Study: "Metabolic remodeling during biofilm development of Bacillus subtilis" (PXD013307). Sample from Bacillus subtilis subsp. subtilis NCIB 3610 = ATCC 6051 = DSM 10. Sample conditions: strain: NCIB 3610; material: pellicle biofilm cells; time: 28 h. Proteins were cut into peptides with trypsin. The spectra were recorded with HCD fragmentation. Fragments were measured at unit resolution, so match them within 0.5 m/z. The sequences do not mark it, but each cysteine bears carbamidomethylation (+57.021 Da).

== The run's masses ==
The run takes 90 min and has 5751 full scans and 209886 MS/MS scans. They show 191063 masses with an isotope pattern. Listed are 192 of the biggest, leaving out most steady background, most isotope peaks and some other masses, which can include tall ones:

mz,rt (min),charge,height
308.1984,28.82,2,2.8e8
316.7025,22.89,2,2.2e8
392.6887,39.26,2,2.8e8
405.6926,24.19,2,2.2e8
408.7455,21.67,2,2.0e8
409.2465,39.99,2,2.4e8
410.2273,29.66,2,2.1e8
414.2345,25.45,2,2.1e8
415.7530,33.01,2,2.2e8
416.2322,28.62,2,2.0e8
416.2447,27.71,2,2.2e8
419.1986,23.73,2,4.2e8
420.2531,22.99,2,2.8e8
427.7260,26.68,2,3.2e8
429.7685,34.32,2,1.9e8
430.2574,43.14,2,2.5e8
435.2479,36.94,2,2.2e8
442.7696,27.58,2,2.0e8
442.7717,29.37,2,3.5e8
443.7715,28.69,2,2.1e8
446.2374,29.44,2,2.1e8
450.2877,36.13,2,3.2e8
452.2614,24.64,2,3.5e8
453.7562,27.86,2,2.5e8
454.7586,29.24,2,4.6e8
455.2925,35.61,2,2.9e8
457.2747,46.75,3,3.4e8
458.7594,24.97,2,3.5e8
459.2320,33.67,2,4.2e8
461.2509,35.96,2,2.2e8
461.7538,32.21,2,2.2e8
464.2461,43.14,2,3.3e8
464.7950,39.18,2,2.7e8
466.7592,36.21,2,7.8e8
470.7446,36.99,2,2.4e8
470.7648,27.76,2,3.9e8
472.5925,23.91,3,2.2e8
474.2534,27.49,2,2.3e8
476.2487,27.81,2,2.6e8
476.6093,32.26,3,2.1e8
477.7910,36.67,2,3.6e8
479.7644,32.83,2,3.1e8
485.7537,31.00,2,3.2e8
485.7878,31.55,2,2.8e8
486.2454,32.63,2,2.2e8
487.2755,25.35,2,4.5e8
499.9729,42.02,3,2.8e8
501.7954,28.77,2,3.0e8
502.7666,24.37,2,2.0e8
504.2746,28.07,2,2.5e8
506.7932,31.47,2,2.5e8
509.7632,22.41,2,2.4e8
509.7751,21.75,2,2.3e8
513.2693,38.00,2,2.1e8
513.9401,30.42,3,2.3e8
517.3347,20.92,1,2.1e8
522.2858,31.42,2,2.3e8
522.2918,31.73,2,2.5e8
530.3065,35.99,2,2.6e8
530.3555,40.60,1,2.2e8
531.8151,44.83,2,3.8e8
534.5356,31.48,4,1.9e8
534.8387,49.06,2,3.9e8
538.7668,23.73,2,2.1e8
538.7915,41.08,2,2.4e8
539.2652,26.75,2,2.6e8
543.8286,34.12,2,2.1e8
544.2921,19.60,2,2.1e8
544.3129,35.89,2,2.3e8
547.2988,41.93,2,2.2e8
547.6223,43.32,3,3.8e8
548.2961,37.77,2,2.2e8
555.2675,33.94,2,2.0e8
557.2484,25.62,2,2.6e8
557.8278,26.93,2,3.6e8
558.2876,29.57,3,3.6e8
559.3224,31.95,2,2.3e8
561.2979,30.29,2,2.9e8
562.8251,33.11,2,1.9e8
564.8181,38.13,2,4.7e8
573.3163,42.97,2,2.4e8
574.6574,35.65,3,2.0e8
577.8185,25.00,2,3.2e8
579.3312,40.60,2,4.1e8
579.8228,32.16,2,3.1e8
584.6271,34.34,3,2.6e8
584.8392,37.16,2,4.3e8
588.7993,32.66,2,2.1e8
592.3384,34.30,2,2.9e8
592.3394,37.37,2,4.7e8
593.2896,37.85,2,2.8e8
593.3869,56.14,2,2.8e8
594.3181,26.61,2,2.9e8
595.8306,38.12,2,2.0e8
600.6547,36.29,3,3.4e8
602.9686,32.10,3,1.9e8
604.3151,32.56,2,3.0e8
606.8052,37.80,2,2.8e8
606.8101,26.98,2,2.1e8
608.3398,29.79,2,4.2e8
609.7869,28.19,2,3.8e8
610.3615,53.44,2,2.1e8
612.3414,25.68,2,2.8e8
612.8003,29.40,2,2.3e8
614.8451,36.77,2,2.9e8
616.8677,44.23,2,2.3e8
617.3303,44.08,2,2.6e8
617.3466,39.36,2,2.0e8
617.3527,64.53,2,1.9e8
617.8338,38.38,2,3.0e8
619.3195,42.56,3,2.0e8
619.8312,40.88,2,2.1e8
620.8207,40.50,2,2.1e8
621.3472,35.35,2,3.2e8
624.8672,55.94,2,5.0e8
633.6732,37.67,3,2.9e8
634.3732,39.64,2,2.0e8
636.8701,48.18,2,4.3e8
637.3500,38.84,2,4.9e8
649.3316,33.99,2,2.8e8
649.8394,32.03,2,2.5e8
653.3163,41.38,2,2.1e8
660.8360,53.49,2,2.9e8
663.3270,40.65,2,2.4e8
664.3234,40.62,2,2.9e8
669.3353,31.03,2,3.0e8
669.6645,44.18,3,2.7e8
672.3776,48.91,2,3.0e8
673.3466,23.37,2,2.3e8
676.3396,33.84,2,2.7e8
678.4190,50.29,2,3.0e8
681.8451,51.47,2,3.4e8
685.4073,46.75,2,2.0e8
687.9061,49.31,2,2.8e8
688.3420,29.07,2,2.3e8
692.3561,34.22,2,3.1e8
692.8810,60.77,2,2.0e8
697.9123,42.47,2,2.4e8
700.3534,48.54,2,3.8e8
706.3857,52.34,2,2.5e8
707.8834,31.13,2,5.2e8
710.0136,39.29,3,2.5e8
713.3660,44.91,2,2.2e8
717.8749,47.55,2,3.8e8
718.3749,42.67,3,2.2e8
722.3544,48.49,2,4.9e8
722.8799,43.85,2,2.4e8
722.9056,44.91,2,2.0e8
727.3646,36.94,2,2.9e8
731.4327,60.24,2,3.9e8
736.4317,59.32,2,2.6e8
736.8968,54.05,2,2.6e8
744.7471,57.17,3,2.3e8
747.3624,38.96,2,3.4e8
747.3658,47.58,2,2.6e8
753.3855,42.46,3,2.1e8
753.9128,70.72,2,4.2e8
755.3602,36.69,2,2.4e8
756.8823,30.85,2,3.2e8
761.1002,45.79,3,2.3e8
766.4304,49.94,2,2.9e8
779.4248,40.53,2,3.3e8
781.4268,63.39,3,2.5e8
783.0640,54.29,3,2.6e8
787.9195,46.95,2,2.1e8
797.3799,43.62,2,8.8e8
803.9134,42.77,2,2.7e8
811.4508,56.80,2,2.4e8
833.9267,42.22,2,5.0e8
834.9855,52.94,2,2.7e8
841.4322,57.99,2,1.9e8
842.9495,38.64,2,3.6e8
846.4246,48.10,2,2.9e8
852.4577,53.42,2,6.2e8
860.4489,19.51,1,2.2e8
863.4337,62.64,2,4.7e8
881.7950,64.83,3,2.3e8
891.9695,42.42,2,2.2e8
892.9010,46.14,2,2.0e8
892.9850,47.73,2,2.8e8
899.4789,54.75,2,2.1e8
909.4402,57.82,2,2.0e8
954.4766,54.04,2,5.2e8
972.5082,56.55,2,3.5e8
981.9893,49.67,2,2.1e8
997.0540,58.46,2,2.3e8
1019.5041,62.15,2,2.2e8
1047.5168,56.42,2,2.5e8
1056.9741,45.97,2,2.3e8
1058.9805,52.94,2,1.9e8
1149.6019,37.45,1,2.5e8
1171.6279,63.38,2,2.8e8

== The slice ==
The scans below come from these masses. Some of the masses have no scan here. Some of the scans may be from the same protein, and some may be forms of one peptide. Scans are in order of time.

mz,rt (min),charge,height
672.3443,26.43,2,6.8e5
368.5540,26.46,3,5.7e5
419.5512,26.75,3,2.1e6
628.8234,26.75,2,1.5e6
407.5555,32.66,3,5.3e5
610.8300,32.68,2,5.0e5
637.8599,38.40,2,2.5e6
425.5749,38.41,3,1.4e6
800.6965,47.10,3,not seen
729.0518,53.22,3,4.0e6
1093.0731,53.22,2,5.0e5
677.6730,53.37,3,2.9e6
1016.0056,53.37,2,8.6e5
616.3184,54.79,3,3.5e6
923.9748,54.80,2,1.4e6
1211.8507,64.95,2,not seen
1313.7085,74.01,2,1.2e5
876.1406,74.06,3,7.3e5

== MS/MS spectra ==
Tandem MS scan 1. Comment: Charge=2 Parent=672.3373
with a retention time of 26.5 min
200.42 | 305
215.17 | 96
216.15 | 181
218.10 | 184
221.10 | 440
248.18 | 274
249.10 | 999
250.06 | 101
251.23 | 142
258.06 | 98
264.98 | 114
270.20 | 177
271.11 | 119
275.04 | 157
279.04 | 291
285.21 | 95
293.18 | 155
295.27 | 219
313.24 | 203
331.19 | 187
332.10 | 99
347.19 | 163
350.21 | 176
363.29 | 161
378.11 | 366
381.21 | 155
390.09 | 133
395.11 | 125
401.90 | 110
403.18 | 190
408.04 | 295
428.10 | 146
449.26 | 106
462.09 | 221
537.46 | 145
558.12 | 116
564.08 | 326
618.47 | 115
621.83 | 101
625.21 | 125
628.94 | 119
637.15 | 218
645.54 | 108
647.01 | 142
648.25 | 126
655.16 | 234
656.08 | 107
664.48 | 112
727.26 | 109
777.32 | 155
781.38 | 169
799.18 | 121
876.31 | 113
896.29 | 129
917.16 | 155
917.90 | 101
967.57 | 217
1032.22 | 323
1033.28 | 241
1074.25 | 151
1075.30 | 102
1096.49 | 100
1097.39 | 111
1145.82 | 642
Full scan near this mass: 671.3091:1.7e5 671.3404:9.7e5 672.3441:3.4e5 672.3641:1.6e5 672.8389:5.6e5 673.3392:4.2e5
Peak annotations: -
Best candidate: not identified

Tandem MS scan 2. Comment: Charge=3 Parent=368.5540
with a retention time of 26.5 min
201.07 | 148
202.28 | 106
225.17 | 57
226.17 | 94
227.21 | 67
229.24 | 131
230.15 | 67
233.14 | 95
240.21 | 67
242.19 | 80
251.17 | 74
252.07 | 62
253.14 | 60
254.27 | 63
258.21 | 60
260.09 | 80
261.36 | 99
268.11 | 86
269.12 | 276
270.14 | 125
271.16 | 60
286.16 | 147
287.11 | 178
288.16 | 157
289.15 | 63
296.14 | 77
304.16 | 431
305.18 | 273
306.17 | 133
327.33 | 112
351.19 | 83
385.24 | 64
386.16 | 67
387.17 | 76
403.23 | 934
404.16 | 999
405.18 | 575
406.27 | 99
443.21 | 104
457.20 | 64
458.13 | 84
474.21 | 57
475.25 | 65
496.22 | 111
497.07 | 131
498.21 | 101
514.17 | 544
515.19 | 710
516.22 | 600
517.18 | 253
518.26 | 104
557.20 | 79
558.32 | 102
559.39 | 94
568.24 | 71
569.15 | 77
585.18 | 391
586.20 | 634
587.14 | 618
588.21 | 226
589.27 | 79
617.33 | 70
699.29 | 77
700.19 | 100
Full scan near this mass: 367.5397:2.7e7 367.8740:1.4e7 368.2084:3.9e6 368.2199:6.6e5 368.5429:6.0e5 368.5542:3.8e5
Peak annotations: {"b2-H2O": 201.07, "a3": 304.16, "y6++ or b7++": 351.19, "b4": 403.23, "y3": 404.16, "y8++": 443.21, "b5": 474.21, "b7": 700.19}
Best candidate: M(+15.99)AIAALLKEK [very likely, 90%]
From: MFS transporter (yfnC, A0AAQ3IFW0)

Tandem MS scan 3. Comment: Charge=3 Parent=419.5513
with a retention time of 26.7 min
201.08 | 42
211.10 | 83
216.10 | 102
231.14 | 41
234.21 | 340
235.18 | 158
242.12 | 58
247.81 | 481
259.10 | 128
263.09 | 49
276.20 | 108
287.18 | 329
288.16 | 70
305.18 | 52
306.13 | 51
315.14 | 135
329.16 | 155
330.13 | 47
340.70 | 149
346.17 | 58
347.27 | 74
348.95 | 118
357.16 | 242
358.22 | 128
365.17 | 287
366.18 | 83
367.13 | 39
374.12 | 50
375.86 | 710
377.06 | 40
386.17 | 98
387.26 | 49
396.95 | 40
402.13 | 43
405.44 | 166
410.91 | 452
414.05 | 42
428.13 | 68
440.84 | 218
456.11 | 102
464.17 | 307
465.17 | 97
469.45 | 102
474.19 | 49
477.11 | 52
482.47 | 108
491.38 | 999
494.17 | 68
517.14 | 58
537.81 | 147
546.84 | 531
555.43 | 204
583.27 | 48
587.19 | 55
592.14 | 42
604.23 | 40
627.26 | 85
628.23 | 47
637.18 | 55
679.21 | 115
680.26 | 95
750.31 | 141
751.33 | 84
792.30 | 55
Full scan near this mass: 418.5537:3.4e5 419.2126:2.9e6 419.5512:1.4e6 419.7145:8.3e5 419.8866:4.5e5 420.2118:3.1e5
Peak annotations: {"y3++": 247.81, "b2-NH3": 259.10, "b2": 276.20, "y5++": 348.95, "y6++": 405.44, "y7++": 440.84, "b8++": 464.17, "y8++": 491.38, "y3": 494.17, "y9++": 555.43}
Best candidate: FQTALSDYRR [near certain, 99%]
From: Transcriptional regulatory protein MalR (malR, O05251)

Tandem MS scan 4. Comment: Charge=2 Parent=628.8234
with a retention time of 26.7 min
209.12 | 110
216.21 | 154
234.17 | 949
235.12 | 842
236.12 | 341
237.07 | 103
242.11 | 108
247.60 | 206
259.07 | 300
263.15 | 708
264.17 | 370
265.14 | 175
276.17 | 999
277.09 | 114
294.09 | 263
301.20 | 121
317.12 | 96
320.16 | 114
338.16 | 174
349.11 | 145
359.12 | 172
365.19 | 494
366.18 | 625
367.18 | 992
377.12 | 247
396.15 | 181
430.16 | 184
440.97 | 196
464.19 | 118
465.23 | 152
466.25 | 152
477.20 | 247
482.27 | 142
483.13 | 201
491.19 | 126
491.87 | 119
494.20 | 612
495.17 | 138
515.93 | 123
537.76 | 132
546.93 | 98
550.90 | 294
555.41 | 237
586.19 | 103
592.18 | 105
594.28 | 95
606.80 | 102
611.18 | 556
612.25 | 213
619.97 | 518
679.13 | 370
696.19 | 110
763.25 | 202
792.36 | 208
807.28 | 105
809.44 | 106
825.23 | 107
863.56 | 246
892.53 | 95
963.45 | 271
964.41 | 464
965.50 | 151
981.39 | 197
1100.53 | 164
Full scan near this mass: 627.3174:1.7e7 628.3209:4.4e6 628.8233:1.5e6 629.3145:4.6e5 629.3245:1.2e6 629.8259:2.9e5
Same neutral mass as scan 3, in a different charge state and at about the same time. Recurring here: scan 3's b2, y3, y7++, y8++ and y9++.
Peak annotations: {"b2-NH3": 259.07, "b2": 276.17, "a3": 349.11, "b3-H2O": 359.12, "b3": 377.12, "b4-H2O": 430.16, "y7++": 440.97, "y3-NH3": 477.20, "y8++": 491.19, "y3": 494.20, "y3 M+1": 495.17, "y9++": 555.41, "y4-NH3": 592.18, "prec-H2O++": 619.97, "y5": 696.19, "b7": 763.25, "y6-NH3": 792.36, "y6": 809.44, "y8-H2O": 963.45, "y8": 981.39}
Best candidate: FQTALSDYRR [near certain, 99%]
From: Transcriptional regulatory protein MalR (malR, O05251)

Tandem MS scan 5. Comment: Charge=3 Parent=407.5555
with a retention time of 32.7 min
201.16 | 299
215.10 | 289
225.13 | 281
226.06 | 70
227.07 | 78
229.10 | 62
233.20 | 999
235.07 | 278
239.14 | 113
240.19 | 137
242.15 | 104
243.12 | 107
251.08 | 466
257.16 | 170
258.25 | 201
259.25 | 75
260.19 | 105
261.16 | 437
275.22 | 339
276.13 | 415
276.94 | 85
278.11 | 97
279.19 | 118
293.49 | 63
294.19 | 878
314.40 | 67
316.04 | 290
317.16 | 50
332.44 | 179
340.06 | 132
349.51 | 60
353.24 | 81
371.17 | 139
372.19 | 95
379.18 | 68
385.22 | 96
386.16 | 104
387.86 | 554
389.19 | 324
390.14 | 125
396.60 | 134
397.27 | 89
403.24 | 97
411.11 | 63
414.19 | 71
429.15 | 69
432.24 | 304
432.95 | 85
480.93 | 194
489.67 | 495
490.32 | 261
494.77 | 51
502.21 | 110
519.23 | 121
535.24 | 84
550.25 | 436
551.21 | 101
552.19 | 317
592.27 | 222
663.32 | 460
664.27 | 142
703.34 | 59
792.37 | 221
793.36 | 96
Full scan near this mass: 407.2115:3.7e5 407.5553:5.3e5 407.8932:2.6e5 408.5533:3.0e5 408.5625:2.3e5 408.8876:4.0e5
Peak annotations: {"a2 or b4++": 215.10, "b2-H2O": 225.13, "b2": 243.12, "y2-H2O": 257.16, "y2": 275.22, "y5++": 332.44, "b3-H2O": 340.06, "y3-H2O": 385.22, "y3-NH3": 386.16, "y6++": 396.60, "y3": 403.24, "b4-H2O": 411.11, "b4": 429.15, "y7++": 432.24, "y8++": 489.67, "y4": 550.25, "y4 M+1": 551.21, "y5": 663.32, "y5 M+1": 664.27, "y6": 792.37, "y6 M+1": 793.36}
Best candidate: ELDAELFQKK [near certain, 99%]
From: Transcriptional regulatory protein MalR (malR, O05251)

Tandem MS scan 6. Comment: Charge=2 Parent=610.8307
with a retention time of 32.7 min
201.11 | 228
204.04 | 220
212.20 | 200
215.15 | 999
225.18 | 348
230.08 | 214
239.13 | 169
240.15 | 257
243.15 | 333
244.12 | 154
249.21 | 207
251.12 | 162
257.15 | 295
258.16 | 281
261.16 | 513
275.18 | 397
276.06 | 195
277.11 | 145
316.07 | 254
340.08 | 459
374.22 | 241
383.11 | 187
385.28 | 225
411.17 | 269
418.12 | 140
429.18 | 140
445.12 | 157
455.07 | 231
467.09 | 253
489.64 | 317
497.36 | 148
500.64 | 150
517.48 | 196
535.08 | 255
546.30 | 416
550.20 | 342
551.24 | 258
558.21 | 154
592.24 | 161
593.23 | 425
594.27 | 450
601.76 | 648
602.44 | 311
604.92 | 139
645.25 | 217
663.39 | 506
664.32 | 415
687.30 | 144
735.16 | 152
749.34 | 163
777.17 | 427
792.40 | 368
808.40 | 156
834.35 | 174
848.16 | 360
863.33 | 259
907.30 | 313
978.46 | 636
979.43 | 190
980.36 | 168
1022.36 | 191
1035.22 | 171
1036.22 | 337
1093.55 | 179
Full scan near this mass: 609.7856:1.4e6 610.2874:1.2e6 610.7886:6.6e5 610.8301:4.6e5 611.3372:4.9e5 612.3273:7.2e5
The same neutral mass as scan 5, in a different charge state and at about the same time. Recurring here: that scan's b2, b4, y2, y4, y5, y6 and y8++.
Peak annotations: {"a2": 215.15, "b2": 243.15, "y2-H2O": 257.15, "y2": 275.18, "b3-H2O": 340.08, "y3-H2O": 385.28, "b4-H2O": 411.17, "b4": 429.18, "y8++": 489.64, "y9++": 546.30, "y4": 550.20, "b5": 558.21, "prec-H2O++": 601.76, "y5": 663.39, "y6": 792.40, "y7": 863.33, "y8": 978.46, "y8 M+1": 979.43}
Best candidate: ELDAELFQKK [near certain, 99%]
From: Transcriptional regulatory protein MalR (malR, O05251)

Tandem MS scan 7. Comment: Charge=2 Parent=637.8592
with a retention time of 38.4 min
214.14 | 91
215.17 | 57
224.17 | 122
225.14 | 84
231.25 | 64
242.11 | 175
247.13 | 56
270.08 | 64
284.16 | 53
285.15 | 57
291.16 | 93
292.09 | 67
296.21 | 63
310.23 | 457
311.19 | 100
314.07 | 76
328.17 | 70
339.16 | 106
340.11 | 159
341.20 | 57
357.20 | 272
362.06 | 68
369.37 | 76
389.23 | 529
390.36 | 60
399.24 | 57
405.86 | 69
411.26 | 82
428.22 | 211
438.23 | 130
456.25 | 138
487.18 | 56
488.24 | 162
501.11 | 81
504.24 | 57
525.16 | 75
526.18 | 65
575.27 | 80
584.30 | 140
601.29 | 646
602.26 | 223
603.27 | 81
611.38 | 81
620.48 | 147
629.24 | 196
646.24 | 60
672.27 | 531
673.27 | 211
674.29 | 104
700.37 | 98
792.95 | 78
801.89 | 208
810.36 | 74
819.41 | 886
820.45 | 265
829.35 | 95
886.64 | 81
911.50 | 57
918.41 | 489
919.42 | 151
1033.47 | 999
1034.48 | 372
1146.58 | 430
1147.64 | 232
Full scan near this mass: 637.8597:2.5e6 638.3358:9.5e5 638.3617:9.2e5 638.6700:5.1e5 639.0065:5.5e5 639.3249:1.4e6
Peak annotations: {"a2": 214.14, "b2-H2O": 224.17, "b2": 242.11, "y2-H2O": 270.08, "b3-H2O": 339.16, "b3-NH3": 340.11, "b3": 357.20, "y3": 389.23, "y3 M+1": 390.36, "a4": 428.22, "b4-H2O": 438.23, "b4": 456.25, "y4-NH3": 487.18, "y4": 504.24, "a5": 575.27, "y5-NH3": 584.30, "y5": 601.29, "y5 M+1": 602.26, "y6": 672.27, "y6 M+1": 673.27, "y7": 819.41, "y7 M+1": 820.45, "y8": 918.41, "y8 M+1": 919.42, "y9": 1033.47, "y9 M+1": 1034.48, "y10": 1146.58, "y10 M+1": 1147.64}
Best candidate: KLDVFAPDTLR [near certain, 99%]
From: Uncharacterized protease YoaZ (yoaZ, O34947)

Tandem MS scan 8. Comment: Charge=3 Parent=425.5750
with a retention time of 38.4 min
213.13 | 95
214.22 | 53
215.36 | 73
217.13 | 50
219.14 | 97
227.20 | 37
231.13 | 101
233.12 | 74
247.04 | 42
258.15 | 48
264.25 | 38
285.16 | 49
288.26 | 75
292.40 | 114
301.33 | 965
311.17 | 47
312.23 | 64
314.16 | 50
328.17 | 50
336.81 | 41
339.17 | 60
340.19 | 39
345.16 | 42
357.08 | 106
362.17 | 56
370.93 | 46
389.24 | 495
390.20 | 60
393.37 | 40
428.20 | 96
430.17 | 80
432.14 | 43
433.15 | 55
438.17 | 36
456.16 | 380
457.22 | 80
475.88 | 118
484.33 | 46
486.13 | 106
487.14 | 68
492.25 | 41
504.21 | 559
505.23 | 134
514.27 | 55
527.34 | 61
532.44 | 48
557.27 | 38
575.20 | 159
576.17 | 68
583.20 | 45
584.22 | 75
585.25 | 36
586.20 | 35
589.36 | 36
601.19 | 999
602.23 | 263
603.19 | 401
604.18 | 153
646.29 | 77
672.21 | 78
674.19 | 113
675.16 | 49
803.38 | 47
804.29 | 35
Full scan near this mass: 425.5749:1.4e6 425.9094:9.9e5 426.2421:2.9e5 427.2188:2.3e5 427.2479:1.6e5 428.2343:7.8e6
The same neutral mass as scan 7, in a different charge state and at about the same time. The peaks in common include that scan's b3, b4, y3, y4, y5 and y6.
Peak annotations: {"y5++": 301.33, "b3": 357.08, "y3": 389.24, "y3 M+1": 390.20, "a4": 428.20, "b4-H2O": 438.17, "b4": 456.16, "b4 M+1": 457.22, "y4-H2O": 486.13, "y4": 504.21, "y4 M+1": 505.23, "y5": 601.19, "y5 M+1": 602.23, "b5": 603.19, "b5 M+1": 604.18, "y6": 672.21, "b6": 674.19, "b6 M+1": 675.16}
Best candidate: KLDVFAPDTLR [near certain, 99%]
From: Uncharacterized protease YoaZ (yoaZ, O34947)

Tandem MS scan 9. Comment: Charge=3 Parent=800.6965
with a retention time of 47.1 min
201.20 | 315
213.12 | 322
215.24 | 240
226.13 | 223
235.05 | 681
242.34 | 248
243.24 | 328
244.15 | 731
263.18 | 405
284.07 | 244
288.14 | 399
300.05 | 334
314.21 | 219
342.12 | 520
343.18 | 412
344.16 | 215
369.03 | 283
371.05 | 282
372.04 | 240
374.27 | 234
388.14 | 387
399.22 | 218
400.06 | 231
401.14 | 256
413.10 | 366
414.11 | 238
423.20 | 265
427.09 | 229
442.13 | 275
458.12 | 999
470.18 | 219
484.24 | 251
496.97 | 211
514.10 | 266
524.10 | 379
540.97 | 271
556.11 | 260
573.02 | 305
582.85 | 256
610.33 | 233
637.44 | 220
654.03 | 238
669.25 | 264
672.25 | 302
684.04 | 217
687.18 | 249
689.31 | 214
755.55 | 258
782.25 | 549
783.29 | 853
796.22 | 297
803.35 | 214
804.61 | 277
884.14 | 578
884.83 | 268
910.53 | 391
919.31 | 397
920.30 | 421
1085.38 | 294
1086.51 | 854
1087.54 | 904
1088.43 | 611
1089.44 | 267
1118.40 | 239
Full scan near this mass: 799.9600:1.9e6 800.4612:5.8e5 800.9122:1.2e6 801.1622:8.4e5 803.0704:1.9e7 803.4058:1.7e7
Peak annotations: -
Best candidate: no reliable match

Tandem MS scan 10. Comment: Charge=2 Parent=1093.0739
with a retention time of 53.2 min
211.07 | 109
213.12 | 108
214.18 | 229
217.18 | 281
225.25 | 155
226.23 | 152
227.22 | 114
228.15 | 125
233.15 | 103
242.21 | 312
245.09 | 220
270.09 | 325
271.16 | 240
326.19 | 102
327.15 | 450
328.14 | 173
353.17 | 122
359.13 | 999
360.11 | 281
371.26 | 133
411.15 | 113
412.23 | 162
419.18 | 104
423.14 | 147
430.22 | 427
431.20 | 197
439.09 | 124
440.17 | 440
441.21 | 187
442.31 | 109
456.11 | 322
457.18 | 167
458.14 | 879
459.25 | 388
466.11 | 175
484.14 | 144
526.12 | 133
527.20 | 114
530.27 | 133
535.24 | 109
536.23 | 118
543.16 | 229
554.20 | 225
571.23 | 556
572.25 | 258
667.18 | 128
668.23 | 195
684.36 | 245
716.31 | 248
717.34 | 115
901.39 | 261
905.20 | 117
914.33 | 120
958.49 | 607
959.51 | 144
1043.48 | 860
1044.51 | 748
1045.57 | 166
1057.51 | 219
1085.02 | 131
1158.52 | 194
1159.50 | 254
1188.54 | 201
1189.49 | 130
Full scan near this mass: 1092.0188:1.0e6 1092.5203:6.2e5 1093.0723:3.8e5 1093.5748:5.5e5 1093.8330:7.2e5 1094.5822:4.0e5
Peak annotations: {"b2": 245.09, "b3": 359.13, "b3 M+1": 360.11, "a4": 430.22, "b4-H2O": 440.17, "b4": 458.14, "y4": 530.27, "a5": 543.16, "b5-NH3": 554.20, "b5": 571.23, "b5 M+1": 572.25, "b6": 684.36, "y6": 716.31, "y6 M+1": 717.34, "y9": 1043.48, "y10": 1158.52}
Best candidate: MINVLIVEDDPMVGELNKR [near certain, 99%]
From: Transcriptional regulatory protein MalR (malR, O05251)

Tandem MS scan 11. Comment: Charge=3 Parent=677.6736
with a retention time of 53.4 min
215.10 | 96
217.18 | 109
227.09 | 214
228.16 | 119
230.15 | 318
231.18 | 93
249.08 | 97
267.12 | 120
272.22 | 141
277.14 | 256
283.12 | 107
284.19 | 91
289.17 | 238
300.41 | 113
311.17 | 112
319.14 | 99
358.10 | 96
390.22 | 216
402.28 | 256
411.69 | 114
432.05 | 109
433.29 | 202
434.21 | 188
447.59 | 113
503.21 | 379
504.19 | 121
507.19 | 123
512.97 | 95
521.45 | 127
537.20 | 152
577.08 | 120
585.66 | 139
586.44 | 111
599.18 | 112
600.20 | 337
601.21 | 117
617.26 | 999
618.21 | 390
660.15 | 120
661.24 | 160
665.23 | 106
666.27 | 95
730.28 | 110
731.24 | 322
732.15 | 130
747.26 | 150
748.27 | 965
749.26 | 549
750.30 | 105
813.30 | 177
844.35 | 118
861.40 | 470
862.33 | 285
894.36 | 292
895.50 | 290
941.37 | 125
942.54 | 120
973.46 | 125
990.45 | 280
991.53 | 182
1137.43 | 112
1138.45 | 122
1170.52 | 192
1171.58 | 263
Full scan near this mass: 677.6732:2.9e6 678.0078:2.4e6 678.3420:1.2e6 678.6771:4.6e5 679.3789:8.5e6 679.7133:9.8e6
Peak annotations: {"b2": 230.15, "y2": 289.17, "b3": 358.10, "y3": 402.28, "y4": 503.21, "y4 M+1": 504.19, "b8++": 521.45, "b9++": 585.66, "y5": 617.26, "y5 M+1": 618.21, "b6-NH3 or y6-H2O": 730.28, "b6": 747.26, "y6": 748.27, "y6 M+1": 749.26, "y7-NH3": 844.35, "y7": 861.40, "y7 M+1": 862.33, "b7": 894.36, "y8-NH3": 973.46, "y8": 990.45, "y8 M+1": 991.53, "y9": 1137.43, "b9": 1170.52}
Best candidate: TQKPEYFFELMNTINR [near certain, 99%]
From: Uncharacterized protease YoaZ (yoaZ, O34947)

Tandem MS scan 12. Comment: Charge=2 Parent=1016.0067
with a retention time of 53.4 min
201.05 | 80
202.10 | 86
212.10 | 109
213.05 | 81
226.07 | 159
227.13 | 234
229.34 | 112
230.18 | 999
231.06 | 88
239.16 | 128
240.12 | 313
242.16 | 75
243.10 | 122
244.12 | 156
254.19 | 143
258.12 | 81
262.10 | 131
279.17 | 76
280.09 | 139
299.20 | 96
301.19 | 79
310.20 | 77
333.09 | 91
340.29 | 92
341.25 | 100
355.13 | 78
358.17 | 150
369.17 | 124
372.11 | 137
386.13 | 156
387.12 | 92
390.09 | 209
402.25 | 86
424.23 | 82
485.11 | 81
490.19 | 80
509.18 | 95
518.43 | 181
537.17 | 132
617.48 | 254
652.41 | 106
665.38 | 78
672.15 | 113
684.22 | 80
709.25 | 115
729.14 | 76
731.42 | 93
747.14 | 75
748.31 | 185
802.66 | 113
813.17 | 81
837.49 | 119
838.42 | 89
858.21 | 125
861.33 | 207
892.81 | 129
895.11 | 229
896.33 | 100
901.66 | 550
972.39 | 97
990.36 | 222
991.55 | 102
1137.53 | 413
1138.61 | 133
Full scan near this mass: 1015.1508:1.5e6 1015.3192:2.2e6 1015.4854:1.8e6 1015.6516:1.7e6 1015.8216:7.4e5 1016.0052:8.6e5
Same neutral mass as scan 11, in a different charge state and at about the same time. The peaks in common include that scan's b3, b6, y3, y5, y6, y7, y8 and y9.
Peak annotations: {"a2": 202.10, "b2-H2O": 212.10, "b2": 230.18, "b3-H2O": 340.29, "b3-NH3": 341.25, "b3": 358.17, "y3": 402.25, "y5": 617.48, "b6-H2O": 729.14, "b6": 747.14, "y6": 748.31, "y13++": 837.49, "y7": 861.33, "y14++": 901.66, "y8": 990.36, "y8 M+1": 991.55, "y9": 1137.53, "y9 M+1": 1138.61}
Best candidate: TQKPEYFFELMNTINR [near certain, 99%]
From: Uncharacterized protease YoaZ (yoaZ, O34947)

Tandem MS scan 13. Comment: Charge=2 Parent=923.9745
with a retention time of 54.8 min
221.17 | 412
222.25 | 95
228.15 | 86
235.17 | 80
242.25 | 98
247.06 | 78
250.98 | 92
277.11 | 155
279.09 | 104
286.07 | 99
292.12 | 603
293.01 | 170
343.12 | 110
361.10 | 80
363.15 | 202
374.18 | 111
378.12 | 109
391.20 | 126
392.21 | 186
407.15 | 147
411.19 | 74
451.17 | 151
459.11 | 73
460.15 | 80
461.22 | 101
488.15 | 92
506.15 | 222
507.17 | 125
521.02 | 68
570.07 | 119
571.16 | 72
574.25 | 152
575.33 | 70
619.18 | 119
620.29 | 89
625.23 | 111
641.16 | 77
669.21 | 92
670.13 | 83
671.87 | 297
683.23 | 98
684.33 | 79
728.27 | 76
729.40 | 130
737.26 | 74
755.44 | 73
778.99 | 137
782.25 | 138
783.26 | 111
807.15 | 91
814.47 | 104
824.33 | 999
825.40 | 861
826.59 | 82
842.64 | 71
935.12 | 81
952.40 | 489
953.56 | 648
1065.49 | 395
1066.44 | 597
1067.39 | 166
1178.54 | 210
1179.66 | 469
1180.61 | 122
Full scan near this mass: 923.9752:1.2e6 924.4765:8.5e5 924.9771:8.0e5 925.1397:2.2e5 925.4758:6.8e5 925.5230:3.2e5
Peak annotations: {"b2": 221.17, "y2-H2O": 286.07, "b3": 292.12, "a4": 363.15, "b4": 391.20, "y3": 451.17, "b5-H2O": 488.15, "b5": 506.15, "a6": 641.16, "b6": 669.21, "b7": 782.25, "y6": 824.33, "y14++": 842.64, "y7": 952.40, "y8": 1065.49, "y9": 1178.54}
Best candidate: YGAVDYLIKPFEFER [near certain, 99%]
From: Transcriptional regulatory protein MalR (malR, O05251)

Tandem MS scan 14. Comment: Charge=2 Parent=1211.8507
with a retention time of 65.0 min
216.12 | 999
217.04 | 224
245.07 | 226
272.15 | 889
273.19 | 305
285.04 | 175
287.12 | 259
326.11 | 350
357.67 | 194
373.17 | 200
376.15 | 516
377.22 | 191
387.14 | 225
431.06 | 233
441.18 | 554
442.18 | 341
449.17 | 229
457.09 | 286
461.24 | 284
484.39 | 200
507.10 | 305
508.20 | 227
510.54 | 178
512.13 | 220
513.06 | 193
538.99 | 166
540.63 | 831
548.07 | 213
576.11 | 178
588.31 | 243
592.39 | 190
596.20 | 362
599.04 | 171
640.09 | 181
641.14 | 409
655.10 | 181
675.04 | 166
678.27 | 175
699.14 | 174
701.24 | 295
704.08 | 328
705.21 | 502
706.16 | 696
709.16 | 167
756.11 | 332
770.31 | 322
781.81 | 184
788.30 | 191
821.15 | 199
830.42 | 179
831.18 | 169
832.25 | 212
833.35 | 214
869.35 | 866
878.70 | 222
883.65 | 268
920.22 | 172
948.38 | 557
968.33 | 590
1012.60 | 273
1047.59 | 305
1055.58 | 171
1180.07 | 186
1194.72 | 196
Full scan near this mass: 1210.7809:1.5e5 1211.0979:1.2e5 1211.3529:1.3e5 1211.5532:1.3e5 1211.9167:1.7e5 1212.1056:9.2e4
Peak annotations: -
Best candidate: not identified

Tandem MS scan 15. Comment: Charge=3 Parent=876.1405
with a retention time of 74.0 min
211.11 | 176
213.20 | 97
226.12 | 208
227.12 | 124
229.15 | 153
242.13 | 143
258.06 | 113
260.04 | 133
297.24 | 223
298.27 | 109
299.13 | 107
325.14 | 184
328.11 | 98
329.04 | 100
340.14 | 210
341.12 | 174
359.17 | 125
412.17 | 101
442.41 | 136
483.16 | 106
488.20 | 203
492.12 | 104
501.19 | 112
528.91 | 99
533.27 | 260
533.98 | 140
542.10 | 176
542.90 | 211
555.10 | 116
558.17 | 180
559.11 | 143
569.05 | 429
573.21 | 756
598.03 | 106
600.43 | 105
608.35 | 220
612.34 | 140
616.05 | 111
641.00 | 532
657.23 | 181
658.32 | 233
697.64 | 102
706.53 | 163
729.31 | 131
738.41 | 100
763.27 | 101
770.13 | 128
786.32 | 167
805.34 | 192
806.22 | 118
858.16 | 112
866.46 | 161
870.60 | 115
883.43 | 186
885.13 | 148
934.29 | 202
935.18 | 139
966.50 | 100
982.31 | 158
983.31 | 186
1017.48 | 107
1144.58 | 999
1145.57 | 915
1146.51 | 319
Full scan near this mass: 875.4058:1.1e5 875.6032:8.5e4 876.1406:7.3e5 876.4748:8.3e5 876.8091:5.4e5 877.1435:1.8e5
Peak annotations: {"b3": 226.12, "y2-H2O": 242.13, "y2": 260.04, "b4": 325.14, "y3": 359.17, "b5": 412.17, "y4": 488.20, "y10++": 573.21, "y11++": 608.35, "b13-H2O++": 612.34, "b14-H2O++": 641.00, "y6": 658.32, "b15++": 706.53, "y7": 805.34, "y7 M+1": 806.22, "b9": 883.43, "b10": 982.31, "y10": 1144.58, "y10 M+1": 1145.57}
Best candidate: GPAVSDENLVTASGIAPLEFAVEVLK [near certain, 99%]
From: Uncharacterized protease YoaZ (yoaZ, O34947)

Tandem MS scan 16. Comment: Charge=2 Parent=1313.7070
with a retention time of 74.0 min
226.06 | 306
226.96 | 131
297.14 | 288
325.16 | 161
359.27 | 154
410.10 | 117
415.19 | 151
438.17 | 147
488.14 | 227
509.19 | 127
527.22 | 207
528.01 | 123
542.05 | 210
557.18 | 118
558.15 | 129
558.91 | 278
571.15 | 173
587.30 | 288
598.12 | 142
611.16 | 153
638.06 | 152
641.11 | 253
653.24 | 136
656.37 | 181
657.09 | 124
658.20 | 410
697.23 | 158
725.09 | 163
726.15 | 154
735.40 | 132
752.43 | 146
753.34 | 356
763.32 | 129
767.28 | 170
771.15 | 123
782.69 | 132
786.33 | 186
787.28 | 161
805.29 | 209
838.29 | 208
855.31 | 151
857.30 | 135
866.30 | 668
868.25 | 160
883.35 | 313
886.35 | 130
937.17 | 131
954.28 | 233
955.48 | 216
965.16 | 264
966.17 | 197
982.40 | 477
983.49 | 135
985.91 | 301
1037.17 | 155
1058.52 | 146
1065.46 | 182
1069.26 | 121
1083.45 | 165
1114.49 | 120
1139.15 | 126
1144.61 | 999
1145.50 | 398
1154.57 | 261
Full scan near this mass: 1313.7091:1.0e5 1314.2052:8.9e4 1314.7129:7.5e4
The same neutral mass as scan 15, at another charge and at about the same time. The peaks in common include that scan's b4, b9, b10, y3, y4, y6, y7 and y10.
Peak annotations: {"b3": 226.06, "a4": 297.14, "b4": 325.16, "y3": 359.27, "y4": 488.14, "b6-H2O": 509.19, "b6": 527.22, "y5": 587.30, "b7": 656.37, "y6": 658.20, "y7": 805.29, "a9": 855.31, "b9-NH3": 866.30, "b9": 883.35, "b10": 982.40, "b10 M+1": 983.49, "y19++": 985.91, "b11-H2O": 1065.46, "b11": 1083.45, "y10": 1144.61, "y10 M+1": 1145.50, "b12": 1154.57}
Best candidate: GPAVSDENLVTASGIAPLEFAVEVLK [near certain, 99%]
From: Uncharacterized protease YoaZ (yoaZ, O34947)

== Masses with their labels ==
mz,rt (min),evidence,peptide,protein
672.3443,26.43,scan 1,not assigned,-
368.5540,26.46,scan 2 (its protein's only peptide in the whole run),M(+15.99)AIAALLKEK,yfnC (rests on one peptide)
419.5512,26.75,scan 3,FQTALSDYRR,malR
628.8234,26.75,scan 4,FQTALSDYRR,malR
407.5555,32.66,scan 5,ELDAELFQKK,malR
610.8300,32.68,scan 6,ELDAELFQKK,malR
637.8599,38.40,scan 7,KLDVFAPDTLR,yoaZ
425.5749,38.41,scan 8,KLDVFAPDTLR,yoaZ
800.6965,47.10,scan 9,not assigned,-
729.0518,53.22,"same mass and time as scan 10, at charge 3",MINVLIVEDDPMVGELNKR,malR
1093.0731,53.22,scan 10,MINVLIVEDDPMVGELNKR,malR
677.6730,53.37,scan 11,TQKPEYFFELMNTINR,yoaZ
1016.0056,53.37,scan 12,TQKPEYFFELMNTINR,yoaZ
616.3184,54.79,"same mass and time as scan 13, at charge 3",YGAVDYLIKPFEFER,malR
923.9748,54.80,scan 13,YGAVDYLIKPFEFER,malR
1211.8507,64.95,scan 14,not assigned,-
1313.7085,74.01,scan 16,GPAVSDENLVTASGIAPLEFAVEVLK,yoaZ
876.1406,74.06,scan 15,GPAVSDENLVTASGIAPLEFAVEVLK,yoaZ

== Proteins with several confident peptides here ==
- Scans 3, 4, 5, 6, 10 and 13: 4 peptides of Transcriptional regulatory protein MalR (malR, O05251). These scans cover residues 1-19, 96-120 and 135-144 of its 235 residues.
- Scans 7, 8, 11, 12, 15 and 16: 3 peptides of Uncharacterized protease YoaZ (yoaZ, O34947). These scans cover residues 151-187 and 195-210 of its 210 residues.